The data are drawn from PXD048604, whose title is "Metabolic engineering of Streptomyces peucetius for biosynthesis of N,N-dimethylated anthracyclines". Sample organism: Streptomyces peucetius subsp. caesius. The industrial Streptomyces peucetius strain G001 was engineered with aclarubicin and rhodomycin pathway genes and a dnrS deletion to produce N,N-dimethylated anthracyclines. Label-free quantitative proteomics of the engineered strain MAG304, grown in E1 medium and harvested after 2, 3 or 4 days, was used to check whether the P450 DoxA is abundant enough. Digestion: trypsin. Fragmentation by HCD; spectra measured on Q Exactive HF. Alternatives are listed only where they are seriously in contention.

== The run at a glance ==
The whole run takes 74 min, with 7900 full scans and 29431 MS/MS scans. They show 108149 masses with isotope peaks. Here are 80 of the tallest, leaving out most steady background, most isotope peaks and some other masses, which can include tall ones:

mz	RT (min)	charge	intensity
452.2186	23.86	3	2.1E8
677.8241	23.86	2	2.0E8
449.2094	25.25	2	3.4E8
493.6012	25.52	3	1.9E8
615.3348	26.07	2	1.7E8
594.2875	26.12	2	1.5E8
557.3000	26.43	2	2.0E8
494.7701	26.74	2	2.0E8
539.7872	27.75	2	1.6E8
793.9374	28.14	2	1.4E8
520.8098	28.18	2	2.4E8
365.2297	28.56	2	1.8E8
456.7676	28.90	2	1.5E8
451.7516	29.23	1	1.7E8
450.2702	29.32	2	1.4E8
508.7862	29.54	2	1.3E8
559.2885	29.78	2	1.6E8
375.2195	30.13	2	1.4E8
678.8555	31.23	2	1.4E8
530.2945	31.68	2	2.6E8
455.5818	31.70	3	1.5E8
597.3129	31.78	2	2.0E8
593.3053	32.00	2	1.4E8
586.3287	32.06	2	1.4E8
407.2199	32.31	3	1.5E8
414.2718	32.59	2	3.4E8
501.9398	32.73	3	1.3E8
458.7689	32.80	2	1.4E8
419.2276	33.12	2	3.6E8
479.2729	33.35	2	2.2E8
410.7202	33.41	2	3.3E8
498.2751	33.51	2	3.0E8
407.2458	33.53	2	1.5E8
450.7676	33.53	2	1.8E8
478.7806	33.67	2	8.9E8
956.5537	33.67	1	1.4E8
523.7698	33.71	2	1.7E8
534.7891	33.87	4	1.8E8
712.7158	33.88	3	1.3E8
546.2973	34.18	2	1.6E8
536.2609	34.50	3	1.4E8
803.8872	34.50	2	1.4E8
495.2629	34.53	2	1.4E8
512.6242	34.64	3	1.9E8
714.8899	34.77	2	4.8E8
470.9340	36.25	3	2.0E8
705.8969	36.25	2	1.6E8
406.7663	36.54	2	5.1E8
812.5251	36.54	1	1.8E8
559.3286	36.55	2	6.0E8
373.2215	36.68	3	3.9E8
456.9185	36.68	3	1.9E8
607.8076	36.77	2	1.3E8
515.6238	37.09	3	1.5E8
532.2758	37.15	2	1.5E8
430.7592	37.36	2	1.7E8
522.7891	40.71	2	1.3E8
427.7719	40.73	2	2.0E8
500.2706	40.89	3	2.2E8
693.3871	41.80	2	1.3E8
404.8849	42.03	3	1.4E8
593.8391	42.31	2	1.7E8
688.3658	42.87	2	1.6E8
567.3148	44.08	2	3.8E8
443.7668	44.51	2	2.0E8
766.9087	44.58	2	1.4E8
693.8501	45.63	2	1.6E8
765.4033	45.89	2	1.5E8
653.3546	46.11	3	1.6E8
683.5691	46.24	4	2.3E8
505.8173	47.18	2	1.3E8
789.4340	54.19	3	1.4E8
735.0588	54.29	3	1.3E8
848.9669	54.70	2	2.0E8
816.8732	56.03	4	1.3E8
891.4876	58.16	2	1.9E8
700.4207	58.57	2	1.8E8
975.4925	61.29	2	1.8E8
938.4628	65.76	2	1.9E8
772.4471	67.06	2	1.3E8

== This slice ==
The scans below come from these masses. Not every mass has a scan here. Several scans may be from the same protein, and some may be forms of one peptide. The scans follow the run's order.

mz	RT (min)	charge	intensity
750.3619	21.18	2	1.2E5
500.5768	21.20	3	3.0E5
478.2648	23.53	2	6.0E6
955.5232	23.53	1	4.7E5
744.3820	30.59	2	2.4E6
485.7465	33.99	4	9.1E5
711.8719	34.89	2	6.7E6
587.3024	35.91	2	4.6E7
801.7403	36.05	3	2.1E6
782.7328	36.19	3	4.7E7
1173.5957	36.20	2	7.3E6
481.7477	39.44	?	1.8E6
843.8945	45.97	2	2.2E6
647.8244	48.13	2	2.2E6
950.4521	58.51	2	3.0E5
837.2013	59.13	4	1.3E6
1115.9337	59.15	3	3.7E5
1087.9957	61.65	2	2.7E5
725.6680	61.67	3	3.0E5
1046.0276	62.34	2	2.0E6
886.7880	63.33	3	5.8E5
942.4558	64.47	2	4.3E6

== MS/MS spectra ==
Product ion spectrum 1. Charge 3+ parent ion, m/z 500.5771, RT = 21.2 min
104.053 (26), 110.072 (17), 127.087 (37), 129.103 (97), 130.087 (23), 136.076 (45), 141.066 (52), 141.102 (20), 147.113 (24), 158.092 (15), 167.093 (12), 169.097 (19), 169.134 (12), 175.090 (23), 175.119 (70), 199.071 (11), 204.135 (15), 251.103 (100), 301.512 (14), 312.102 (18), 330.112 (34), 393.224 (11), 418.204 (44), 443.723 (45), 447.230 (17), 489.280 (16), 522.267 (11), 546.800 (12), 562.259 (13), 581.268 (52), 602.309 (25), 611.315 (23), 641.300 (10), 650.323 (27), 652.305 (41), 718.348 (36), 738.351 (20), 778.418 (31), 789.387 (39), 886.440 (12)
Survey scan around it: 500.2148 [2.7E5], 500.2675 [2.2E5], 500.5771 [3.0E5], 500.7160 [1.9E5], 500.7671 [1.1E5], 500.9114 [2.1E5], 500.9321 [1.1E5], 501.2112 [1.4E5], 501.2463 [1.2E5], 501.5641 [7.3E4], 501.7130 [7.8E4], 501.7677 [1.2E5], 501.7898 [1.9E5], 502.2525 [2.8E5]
Assignment: DYEDAKKQEAFR
P(correct): 99%
Source protein: Glutamate-1-semialdehyde 2,1-aminomutase (hemL, A0ABY6IBV6)
What each peak is: immonium Y = 136.08 | y1-17 = 158.09 | y1 = 175.12 | a2 = 251.10 | y3 = 393.22 | y8(2+) = 489.28 | y4 = 522.27 | y10-18(2+) = 602.31 | y10(2+) = 611.32 | y5 = 650.32 | y6 = 778.42

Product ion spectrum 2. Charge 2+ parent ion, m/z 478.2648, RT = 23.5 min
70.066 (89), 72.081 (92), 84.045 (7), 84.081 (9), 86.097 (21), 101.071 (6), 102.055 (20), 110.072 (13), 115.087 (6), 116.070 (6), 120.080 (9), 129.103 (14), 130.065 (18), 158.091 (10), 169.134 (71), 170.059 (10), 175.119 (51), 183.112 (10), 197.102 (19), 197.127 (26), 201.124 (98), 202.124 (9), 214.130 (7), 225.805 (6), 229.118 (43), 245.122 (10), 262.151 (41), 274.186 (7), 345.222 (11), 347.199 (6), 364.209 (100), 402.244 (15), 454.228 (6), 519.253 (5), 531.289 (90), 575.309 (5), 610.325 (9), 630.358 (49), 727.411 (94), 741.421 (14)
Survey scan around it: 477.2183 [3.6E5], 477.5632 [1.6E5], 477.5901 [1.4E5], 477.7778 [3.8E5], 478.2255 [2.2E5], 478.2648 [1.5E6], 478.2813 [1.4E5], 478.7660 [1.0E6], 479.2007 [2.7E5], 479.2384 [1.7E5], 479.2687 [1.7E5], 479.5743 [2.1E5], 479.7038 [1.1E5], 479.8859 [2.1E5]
Assignment: VEPVEQVR
P(correct): 99%
Source protein: Glutamate-1-semialdehyde 2,1-aminomutase (hemL, A0ABY6IBV6)
What each peak is: immonium P = 70.07 | immonium V = 72.08 | immonium E-18 = 84.05 | immonium Q = 101.07 | immonium E = 102.06 | y1-17 = 158.09 | int(PV-28) = 169.13 | y1 = 175.12 | int(PV) = 197.13 | a2 = 201.12 | b2 = 229.12 | y2 = 274.19 | y6(2+) = 364.21 | y3 = 402.24 | int(PVEQ) = 454.23 | y4 = 531.29 | y5 = 630.36 | y6 = 727.41

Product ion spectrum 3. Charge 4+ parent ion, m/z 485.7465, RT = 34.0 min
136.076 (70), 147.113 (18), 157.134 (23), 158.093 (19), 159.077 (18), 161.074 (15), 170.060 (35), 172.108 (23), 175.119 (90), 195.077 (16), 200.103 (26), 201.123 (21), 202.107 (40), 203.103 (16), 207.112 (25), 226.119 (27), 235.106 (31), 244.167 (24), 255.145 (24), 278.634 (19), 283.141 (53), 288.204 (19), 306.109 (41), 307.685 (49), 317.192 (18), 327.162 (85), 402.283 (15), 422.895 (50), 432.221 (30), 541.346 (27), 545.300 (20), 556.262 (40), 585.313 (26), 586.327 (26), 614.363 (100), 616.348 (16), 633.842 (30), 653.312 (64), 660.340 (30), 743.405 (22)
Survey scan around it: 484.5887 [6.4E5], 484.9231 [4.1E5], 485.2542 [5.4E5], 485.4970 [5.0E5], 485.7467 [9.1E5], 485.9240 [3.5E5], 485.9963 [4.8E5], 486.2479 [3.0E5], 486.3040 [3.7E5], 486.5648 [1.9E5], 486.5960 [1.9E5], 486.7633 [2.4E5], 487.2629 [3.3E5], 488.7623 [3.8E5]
Assignment: NPQAFDPHRFDPDRVK as its M+1 isotope
P(correct): 85%
What each peak is: y1 = 147.11 | b2-17 = 195.08 | y5(2+) = 307.69 | y3 = 402.28 | y10(3+) = 422.90 | int(HRFD) = 556.26 | y9(2+) = 585.31 | y5 = 614.36 | y10(2+) = 633.84 | int(PHRFD) = 653.31

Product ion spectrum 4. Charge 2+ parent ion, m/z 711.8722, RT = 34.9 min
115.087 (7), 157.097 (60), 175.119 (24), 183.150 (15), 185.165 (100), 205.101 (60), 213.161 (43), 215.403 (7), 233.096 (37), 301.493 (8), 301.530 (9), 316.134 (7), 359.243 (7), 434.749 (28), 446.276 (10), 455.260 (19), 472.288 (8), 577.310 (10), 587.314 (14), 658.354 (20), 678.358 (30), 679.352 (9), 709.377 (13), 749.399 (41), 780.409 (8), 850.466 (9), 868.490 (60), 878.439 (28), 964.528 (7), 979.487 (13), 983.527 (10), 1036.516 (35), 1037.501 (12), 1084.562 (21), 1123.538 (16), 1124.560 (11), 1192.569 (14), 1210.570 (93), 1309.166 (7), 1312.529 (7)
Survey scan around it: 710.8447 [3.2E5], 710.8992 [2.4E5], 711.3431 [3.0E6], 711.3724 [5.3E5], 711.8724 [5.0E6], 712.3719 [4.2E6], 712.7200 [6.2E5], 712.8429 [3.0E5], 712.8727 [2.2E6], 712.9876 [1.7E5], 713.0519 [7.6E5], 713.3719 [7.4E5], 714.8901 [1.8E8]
Assignment: LVSSGTEATMSAIR
P(correct): 90%
Source protein: Glutamate-1-semialdehyde 2,1-aminomutase (hemL, A0ABY6IBV6)
What each peak is: y1 = 175.12 | a2 = 185.17 | int(TM-28) = 205.10 | b2 = 213.16 | int(TM) = 233.10 | y3 = 359.24 | y4 = 446.28 | y5 = 577.31 | y6 = 678.36 | y7 = 749.40 | y8 = 878.44 | y9 = 979.49 | y10 = 1036.52 | y11 = 1123.54 | y12-18 = 1192.57 | y12 = 1210.57

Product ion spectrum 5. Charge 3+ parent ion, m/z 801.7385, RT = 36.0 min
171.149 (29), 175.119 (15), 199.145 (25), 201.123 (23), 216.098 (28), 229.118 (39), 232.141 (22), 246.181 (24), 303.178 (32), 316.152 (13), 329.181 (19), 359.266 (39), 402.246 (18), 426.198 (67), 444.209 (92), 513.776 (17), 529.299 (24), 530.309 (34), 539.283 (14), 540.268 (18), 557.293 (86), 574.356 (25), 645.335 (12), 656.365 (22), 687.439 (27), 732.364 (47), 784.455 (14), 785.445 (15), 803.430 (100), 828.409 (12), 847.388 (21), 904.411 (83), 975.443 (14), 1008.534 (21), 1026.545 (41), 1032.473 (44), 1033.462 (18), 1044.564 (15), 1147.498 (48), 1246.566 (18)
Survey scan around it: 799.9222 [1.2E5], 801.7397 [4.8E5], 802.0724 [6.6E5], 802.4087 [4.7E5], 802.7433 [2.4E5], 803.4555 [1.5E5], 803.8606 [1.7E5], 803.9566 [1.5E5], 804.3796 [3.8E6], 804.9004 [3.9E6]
Assignment: VVITK(+57.02)DETTIVDGAGDSDQVAGR
P(correct): 35%
Other contenders: (+57.02)-VVITKDETTIVDGAGDSDQVAGR, 10%; VVITKDE(+57.02)TTIVDGAGDSDQVAGR, 5%; VVITKD(+57.02)ETTIVDGAGDSDQVAGR, 5%
The site of the modification is ambiguous.
What each peak is (first sequence): a2 = 171.15 | y1 = 175.12 | b2 = 199.15 | y2 = 232.14 | y3 = 303.18 | y4 = 402.25 | b9-18(2+) = 513.78 | y5 = 530.31 | y6 = 645.34 | y7 = 732.36 | y8 = 847.39 | y9 = 904.41 | y10 = 975.44 | b9-18 = 1026.55 | y11 = 1032.47 | b9 = 1044.56 | y12 = 1147.50 | y13 = 1246.57

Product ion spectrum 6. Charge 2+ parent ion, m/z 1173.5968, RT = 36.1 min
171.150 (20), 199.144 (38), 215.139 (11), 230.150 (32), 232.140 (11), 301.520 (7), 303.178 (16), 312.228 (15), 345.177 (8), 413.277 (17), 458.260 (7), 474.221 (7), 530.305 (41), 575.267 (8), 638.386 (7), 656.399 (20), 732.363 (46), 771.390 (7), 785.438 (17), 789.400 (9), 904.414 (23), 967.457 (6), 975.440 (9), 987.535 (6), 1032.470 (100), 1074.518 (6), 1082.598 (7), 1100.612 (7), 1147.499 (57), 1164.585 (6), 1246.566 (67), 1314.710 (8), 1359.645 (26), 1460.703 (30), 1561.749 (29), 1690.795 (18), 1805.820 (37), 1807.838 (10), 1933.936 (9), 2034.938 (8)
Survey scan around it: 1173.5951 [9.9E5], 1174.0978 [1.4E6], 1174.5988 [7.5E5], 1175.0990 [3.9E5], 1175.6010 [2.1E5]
Assignment: VVITKDETTIVDGAGDSDQVAGR
P(correct): 99%
What each peak is: a2 = 171.15 | b2 = 199.14 | int(IT) = 215.14 | int(TK) = 230.15 | y2 = 232.14 | y3 = 303.18 | b3 = 312.23 | int(TKD) = 345.18 | b4 = 413.28 | int(ITKD) = 458.26 | int(TKDE) = 474.22 | y5 = 530.31 | b6-18 = 638.39 | b6 = 656.40 | y7 = 732.36 | b7 = 785.44 | y9 = 904.41 | y19(2+) = 967.46 | y10 = 975.44 | b9 = 987.54 | y11 = 1032.47 | y21(2+) = 1074.52 | b10-18 = 1082.60 | b10 = 1100.61 | y12 = 1147.50 | prec-18(2+) = 1164.59 | y13 = 1246.57 | b12 = 1314.71 | y14 = 1359.65 | y15 = 1460.70 | y16 = 1561.75 | y17 = 1690.80 | y18 = 1805.82 | y19 = 1933.94 | y20 = 2034.94

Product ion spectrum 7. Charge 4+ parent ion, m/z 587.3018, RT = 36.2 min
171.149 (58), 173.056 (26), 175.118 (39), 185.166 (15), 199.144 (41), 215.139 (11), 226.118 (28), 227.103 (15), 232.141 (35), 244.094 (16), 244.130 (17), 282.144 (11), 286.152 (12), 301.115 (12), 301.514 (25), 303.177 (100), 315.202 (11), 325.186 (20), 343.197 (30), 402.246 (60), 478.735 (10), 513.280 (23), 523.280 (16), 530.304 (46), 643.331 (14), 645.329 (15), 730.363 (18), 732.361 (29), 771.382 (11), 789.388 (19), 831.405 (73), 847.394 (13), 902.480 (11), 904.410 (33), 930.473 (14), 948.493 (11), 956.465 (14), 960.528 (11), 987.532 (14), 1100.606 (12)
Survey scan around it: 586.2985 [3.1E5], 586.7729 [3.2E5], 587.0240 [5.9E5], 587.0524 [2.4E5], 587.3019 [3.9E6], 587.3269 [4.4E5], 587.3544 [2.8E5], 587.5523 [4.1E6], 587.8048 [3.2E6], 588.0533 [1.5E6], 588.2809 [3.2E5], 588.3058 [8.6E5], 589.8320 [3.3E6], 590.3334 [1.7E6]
The same neutral mass as scan 6, in a different charge state and at about the same time. The peaks in common include that scan's b2, b9, b10, y2, y3, y5, y7 and y9.
Assignment: VVITKDETTIVDGAGDSDQVAGR
P(correct): 99%
What each peak is: a2 = 171.15 | int(DG) = 173.06 | y1 = 175.12 | b2 = 199.14 | int(IT) = 215.14 | y2 = 232.14 | int(DQ) = 244.09 | int(KD) = 244.13 | y3-17 = 286.15 | int(DGAG) = 301.12 | y3 = 303.18 | y4 = 402.25 | y5-17 = 513.28 | y5 = 530.30 | y6 = 645.33 | y7 = 732.36 | y8 = 847.39 | y9 = 904.41 | b9 = 987.53 | b10 = 1100.61

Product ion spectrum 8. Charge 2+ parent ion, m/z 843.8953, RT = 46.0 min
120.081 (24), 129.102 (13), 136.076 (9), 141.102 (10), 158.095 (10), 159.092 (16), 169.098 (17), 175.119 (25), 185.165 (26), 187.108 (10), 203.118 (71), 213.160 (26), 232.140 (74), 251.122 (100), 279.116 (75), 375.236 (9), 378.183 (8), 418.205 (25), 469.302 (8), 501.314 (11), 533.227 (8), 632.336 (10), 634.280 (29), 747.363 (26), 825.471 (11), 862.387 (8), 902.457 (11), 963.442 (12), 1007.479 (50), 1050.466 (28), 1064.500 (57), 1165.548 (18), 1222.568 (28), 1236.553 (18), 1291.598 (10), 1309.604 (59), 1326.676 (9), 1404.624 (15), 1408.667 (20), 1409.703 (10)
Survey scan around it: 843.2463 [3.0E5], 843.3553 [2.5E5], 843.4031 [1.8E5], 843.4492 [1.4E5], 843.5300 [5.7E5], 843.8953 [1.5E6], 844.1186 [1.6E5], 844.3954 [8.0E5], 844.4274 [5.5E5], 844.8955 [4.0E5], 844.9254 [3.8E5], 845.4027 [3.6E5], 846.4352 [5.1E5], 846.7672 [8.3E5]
Assignment: FMVSGTGPYLTDADGR
P(correct): 99%
Source protein: Glutamate-1-semialdehyde 2,1-aminomutase (hemL, A0ABY6IBV6)
What each peak is: immonium F = 120.08 | immonium Y = 136.08 | int(VS-18) = 169.10 | y1 = 175.12 | int(VS) = 187.11 | y2 = 232.14 | a2 = 251.12 | b2 = 279.12 | b3 = 378.18 | y4 = 418.21 | y5 = 533.23 | y6 = 634.28 | y7 = 747.36 | y9 = 1007.48 | y10 = 1064.50 | y11 = 1165.55 | y12 = 1222.57 | y13-18 = 1291.60 | y13 = 1309.60 | y14 = 1408.67
Probably co-isolated: VLAPAWSTDDISAEGR (2+, m/z 844.42): b2 = 213.16 | y6 = 632.34 | y8 = 862.39 | y9 = 963.44 | y10 = 1050.47 | y11 = 1236.55

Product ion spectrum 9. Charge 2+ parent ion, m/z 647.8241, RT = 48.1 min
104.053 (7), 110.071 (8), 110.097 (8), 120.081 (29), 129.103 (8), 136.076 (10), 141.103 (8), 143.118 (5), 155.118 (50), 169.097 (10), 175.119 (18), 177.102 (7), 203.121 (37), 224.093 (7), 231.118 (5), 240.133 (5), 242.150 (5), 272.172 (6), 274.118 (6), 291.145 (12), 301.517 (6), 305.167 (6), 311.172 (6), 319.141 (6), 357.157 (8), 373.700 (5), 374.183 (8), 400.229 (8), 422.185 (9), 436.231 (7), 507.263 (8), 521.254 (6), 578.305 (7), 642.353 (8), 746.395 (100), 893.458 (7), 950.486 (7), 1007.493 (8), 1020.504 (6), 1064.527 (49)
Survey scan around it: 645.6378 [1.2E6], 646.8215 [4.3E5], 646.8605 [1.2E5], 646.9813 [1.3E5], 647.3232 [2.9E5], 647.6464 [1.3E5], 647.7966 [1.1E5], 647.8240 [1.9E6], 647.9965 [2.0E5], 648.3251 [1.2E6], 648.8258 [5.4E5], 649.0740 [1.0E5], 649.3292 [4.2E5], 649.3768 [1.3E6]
Assignment: VMGGGFPAAAFGGR
P(correct): 99%
Source protein: Glutamate-1-semialdehyde 2,1-aminomutase (hemL, A0ABY6IBV6)
What each peak is: immonium M = 104.05 | immonium F = 120.08 | int(PA-28) = 141.10 | int(PA) = 169.10 | y1 = 175.12 | a2 = 203.12 | b2 = 231.12 | int(PAA) = 240.13 | int(PAAA) = 311.17 | int(GGGF) = 319.14 | y8(2+) = 373.70 | y4 = 436.23 | y5 = 507.26 | y6 = 578.31 | y8 = 746.40 | y9 = 893.46 | y10 = 950.49 | y12 = 1064.53

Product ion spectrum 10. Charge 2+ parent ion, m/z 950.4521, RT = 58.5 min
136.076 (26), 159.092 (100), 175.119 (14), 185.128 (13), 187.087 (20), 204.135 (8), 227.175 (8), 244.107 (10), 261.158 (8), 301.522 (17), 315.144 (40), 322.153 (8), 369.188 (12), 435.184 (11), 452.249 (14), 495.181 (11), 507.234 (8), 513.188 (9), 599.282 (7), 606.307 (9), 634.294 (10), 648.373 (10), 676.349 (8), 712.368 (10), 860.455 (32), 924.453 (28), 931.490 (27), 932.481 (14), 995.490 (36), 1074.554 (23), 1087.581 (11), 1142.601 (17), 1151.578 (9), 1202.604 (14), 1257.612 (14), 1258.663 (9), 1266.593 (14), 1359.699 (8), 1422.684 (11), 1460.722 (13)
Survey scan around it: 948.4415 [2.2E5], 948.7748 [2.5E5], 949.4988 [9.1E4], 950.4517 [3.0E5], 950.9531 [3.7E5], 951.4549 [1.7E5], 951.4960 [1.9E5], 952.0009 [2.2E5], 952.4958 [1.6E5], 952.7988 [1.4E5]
Assignment: AGWYGVDGVAPDLM(+15.99)TFGK
P(correct): 99%
Source protein: Glutamate-1-semialdehyde 2,1-aminomutase (hemL, A0ABY6IBV6)
What each peak is: immonium Y = 136.08 | immonium W = 159.09 | y2 = 204.14 | int(GW) = 244.11 | b3 = 315.14 | int(YGVD) = 435.18 | y4 = 452.25 | y5 = 599.28 | a6 = 606.31 | b6 = 634.29 | y6-64 = 648.37 | y6 = 712.37 | y8-64 = 860.46 | y8 = 924.45 | y9-64 = 931.49 | y9 = 995.49 | y11-64 = 1087.58 | y11 = 1151.58 | y12-64 = 1202.60 | y12 = 1266.59 | y14 = 1422.68

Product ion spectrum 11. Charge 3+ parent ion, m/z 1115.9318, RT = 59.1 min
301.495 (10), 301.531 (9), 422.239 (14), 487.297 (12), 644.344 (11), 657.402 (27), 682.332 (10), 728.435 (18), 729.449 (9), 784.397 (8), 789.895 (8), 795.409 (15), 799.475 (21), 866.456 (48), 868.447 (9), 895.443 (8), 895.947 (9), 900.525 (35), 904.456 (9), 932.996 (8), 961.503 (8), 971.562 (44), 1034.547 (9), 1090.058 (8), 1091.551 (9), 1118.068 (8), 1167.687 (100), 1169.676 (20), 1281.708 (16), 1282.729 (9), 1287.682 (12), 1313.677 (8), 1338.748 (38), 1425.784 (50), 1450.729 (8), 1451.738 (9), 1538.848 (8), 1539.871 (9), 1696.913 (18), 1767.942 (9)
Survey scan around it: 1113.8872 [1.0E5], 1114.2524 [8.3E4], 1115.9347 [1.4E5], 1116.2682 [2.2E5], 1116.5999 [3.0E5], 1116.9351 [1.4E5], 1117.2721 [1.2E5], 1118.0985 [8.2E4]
Assignment: KDVMAHLAPAGPVYQAGTLSGNPVATAAGLAQLR
P(correct): 99%
Source protein: Glutamate-1-semialdehyde 2,1-aminomutase (hemL, A0ABY6IBV6)
What each peak is: int(PAGPV) = 422.24 | y4 = 487.30 | b13(2+) = 644.34 | y6 = 657.40 | b6 = 682.33 | y7 = 728.44 | b15(2+) = 789.90 | b7 = 795.41 | y8 = 799.48 | b8 = 866.46 | b18-18(2+) = 895.44 | b18-17(2+) = 895.95 | y9 = 900.53 | b18(2+) = 904.46 | y10 = 971.56 | b10 = 1034.55 | b22(2+) = 1090.06 | b11 = 1091.55 | y12 = 1167.69 | y13 = 1281.71 | b13 = 1287.68 | y14 = 1338.75 | y15 = 1425.78 | b14 = 1450.73 | b14 iso1 = 1451.74 | y16 = 1538.85 | y18 = 1696.91 | y19 = 1767.94

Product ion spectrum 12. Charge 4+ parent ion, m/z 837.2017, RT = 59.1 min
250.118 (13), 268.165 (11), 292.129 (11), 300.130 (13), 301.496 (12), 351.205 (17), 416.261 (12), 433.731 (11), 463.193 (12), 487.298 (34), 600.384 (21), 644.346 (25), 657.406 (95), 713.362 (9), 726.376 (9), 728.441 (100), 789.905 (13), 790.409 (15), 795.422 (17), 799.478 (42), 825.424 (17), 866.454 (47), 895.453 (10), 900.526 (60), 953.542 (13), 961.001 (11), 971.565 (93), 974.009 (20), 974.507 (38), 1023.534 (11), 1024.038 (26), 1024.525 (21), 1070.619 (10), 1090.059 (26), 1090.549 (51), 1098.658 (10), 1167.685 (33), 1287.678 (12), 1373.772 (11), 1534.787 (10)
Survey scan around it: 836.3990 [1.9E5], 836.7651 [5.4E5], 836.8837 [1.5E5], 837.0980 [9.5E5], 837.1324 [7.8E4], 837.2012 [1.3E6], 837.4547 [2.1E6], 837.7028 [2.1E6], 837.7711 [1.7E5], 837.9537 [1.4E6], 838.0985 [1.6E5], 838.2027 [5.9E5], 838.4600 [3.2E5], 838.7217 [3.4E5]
The same neutral mass as scan 11, in a different charge state and at about the same time. The peaks in common include scan 11's b22(2+), y4, y6, y7, y8, y9, y10 and y12.
Assignment: KDVMAHLAPAGPVYQAGTLSGNPVATAAGLAQLR
P(correct): 90%
Source protein: Glutamate-1-semialdehyde 2,1-aminomutase (hemL, A0ABY6IBV6)
What each peak is: int(PVA) = 268.17 | int(YQ) = 292.13 | y3 = 416.26 | b8(2+) = 433.73 | y4 = 487.30 | y5 = 600.38 | b13(2+) = 644.35 | y6 = 657.41 | y7 = 728.44 | b15(2+) = 789.91 | b15(2+) iso1 = 790.41 | b7 = 795.42 | y8 = 799.48 | b16(2+) = 825.42 | b8 = 866.45 | b18-18(2+) = 895.45 | y9 = 900.53 | y10-18 = 953.54 | b19(2+) = 961.00 | y10 = 971.57 | b21-18(2+) = 1024.04 | b21-17(2+) = 1024.53 | y11 = 1070.62 | b22(2+) = 1090.06 | y12 = 1167.69 | b13 = 1287.68

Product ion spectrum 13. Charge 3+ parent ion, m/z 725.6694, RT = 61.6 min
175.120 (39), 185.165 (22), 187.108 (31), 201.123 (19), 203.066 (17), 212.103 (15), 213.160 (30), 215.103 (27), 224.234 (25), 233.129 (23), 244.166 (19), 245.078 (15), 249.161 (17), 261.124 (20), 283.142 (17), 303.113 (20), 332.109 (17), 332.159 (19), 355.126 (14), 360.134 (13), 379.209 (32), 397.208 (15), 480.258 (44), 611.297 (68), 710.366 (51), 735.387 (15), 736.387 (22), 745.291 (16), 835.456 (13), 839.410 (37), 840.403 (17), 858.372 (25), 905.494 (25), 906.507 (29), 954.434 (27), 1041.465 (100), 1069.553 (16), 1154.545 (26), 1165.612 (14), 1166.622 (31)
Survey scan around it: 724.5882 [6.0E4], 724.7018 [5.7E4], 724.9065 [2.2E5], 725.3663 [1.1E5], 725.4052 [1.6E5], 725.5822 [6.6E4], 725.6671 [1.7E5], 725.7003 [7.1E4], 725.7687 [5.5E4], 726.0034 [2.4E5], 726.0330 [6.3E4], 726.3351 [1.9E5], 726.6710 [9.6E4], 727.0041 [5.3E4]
Assignment: AAC(+57.02)AQN(+0.98)GALYISDEVMTGFR
P(correct): 90%
Source protein: Glutamate-1-semialdehyde 2,1-aminomutase (hemL, A0ABY6IBV6)
What each peak is: y1 = 175.12 | int(IS) = 201.12 | int(SD) = 203.07 | int(DE) = 245.08 | b3 = 303.11 | int(SDE) = 332.11 | int(C(+57.02)AQ) = 360.13 | y3 = 379.21 | y4 = 480.26 | y5 = 611.30 | y6 = 710.37 | b8 = 745.29 | y7 = 839.41 | b9 = 858.37 | y8 = 954.43 | y9 = 1041.47 | y10 = 1154.55

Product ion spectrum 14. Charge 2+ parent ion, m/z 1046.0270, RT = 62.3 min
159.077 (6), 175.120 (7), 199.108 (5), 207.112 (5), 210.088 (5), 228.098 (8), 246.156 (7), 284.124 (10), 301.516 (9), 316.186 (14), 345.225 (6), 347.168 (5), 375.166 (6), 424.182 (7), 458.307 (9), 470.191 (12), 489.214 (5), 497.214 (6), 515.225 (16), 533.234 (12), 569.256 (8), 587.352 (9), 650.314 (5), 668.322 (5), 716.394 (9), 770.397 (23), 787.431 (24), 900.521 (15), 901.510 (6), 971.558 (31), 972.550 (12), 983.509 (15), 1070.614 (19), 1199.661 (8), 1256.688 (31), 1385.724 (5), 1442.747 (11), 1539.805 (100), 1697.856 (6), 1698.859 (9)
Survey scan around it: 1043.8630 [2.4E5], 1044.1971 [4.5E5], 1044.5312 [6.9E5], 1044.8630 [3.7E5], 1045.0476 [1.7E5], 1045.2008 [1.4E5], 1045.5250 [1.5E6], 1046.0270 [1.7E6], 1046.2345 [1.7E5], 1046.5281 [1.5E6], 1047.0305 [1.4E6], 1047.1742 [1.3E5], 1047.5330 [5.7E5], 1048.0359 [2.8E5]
Assignment: GTSFGTPGEGEVALAEEIVAR as its M+1 isotope
P(correct): 99%
Source protein: Glutamate-1-semialdehyde 2,1-aminomutase (hemL, A0ABY6IBV6)
What each peak is: b2 = 159.08 | y1 = 175.12 | int(TP) = 199.11 | b3-18 = 228.10 | y2 = 246.16 | int(PGE) = 284.12 | y3 = 345.23 | b4-18 = 375.17 | y4 = 458.31 | int(PGEGE) = 470.19 | b6-18 = 533.23 | int(PGEGEV) = 569.26 | y5 = 587.35 | y6 = 716.39 | y15(2+) = 770.40 | y7 = 787.43 | y8 = 900.52 | y9 = 971.56 | y10 = 1070.61 | y11 = 1199.66 | y12 = 1256.69 | y13 = 1385.72 | y14 = 1442.75 | y15 = 1539.81 | y17 = 1697.86 | y17 iso1 = 1698.86

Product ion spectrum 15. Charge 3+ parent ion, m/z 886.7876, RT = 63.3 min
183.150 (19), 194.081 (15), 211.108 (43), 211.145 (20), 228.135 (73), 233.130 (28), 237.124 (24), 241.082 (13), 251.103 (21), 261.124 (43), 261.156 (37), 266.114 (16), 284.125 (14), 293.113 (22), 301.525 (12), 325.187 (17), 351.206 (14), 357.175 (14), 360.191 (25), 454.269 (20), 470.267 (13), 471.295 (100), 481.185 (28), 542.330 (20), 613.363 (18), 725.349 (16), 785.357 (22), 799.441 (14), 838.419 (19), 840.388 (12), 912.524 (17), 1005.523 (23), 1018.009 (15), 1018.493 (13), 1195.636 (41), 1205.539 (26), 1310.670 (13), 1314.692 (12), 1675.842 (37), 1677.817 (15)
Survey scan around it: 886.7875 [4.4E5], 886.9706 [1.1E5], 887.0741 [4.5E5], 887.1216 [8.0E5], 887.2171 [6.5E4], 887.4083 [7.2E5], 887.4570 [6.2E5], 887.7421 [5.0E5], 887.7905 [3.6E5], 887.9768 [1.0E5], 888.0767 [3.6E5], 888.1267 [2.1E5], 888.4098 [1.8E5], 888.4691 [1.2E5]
Assignment: VQEGPLPYVPMHDPADLWAAPLNK
P(correct): 99%
What each peak is: int(PL-28) = 183.15 | b2-17 = 211.11 | int(PL) = 211.15 | b2 = 228.14 | int(PY-28) = 233.13 | int(PY) = 261.12 | y2 = 261.16 | int(EGP-18) = 266.11 | int(EGP) = 284.13 | int(PLN) = 325.19 | b3 = 357.18 | int(PYV) = 360.19 | y4-17 = 454.27 | y4 = 471.30 | int(PMHD) = 481.19 | y5 = 542.33 | y6 = 613.36 | int(PYVPMH) = 725.35 | y7 = 799.44 | y15(2+) = 838.42 | y8 = 912.52 | y18(2+) = 1018.01 | y11 = 1195.64 | y12 = 1310.67 | y15 = 1675.84

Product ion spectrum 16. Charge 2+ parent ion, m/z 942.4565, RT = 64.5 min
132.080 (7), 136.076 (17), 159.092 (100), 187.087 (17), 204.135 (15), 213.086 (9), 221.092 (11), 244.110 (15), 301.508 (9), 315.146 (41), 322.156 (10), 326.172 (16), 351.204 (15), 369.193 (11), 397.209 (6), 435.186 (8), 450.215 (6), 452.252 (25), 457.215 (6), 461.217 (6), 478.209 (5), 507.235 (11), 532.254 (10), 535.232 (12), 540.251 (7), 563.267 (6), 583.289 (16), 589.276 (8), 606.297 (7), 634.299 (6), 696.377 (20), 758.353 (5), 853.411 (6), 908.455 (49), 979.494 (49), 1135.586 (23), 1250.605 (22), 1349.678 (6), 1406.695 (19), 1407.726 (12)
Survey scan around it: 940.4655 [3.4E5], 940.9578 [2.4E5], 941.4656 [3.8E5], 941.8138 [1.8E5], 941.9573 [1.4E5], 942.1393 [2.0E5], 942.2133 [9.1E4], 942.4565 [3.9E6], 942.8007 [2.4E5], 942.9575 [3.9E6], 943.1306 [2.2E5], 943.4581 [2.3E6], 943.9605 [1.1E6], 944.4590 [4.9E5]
Against scan 10, this peptide measures about 15.99 Da lighter. The peaks in common include that scan's b3, b6, y2 and y4. Moved by the same mass: that scan's y5 to 583.29, y6 to 696.38, y8 to 908.46, y9 to 979.49, y11 to 1135.59.
Assignment: AGWYGVDGVAPDLMTFGK
P(correct): 99%
Source protein: Glutamate-1-semialdehyde 2,1-aminomutase (hemL, A0ABY6IBV6)
What each peak is: immonium Y = 136.08 | immonium W = 159.09 | y2 = 204.14 | int(PD) = 213.09 | int(YG) = 221.09 | int(GW) = 244.11 | b3 = 315.15 | int(PDL) = 326.17 | y3 = 351.20 | int(APDL) = 397.21 | int(YGVD) = 435.19 | a4 = 450.22 | y4 = 452.25 | int(PDLM) = 457.22 | b4 = 478.21 | a5 = 507.24 | b5 = 535.23 | y5 = 583.29 | b6 = 634.30 | y6 = 696.38 | y8 = 908.46 | y9 = 979.49 | y11 = 1135.59 | y12 = 1250.61 | y13 = 1349.68 | y14 = 1406.70

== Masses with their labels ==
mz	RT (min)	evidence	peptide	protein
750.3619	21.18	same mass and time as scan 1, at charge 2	DYEDAKKQEAFR	hemL
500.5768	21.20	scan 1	DYEDAKKQEAFR	hemL
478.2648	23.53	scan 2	VEPVEQVR	hemL
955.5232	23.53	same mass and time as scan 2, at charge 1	VEPVEQVR	hemL
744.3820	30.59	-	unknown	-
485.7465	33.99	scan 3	NPQAFDPHRFDPDRVK as its M+1 isotope	-
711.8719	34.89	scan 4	LVSSGTEATMSAIR	hemL
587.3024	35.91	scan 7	VVITKDETTIVDGAGDSDQVAGR	-
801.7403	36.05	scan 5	VVITK(+57.02)DETTIVDGAGDSDQVAGR (only a guess)	-
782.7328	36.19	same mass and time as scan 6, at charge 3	VVITKDETTIVDGAGDSDQVAGR	-
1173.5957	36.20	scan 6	VVITKDETTIVDGAGDSDQVAGR	-
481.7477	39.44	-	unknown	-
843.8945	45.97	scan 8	FMVSGTGPYLTDADGR	hemL
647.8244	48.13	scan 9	VMGGGFPAAAFGGR	hemL
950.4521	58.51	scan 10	AGWYGVDGVAPDLM(+15.99)TFGK	hemL
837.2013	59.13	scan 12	KDVMAHLAPAGPVYQAGTLSGNPVATAAGLAQLR	hemL
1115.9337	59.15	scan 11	KDVMAHLAPAGPVYQAGTLSGNPVATAAGLAQLR	hemL
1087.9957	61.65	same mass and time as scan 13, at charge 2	AAC(+57.02)AQN(+0.98)GALYISDEVMTGFR	hemL
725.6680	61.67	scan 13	AAC(+57.02)AQN(+0.98)GALYISDEVMTGFR	hemL
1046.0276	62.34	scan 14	GTSFGTPGEGEVALAEEIVAR as its M+1 isotope	hemL
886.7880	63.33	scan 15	VQEGPLPYVPMHDPADLWAAPLNK	-
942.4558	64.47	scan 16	AGWYGVDGVAPDLMTFGK	hemL

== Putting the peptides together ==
- Scans 1, 2, 4, 8, 9, 10, 11, 12, 13, 14 and 16: 9 peptides of Glutamate-1-semialdehyde 2,1-aminomutase (hemL, A0ABY6IBV6). These scans cover residues 44-59, 91-133, 234-253, 257-322 and 374-385 of its 438 residues.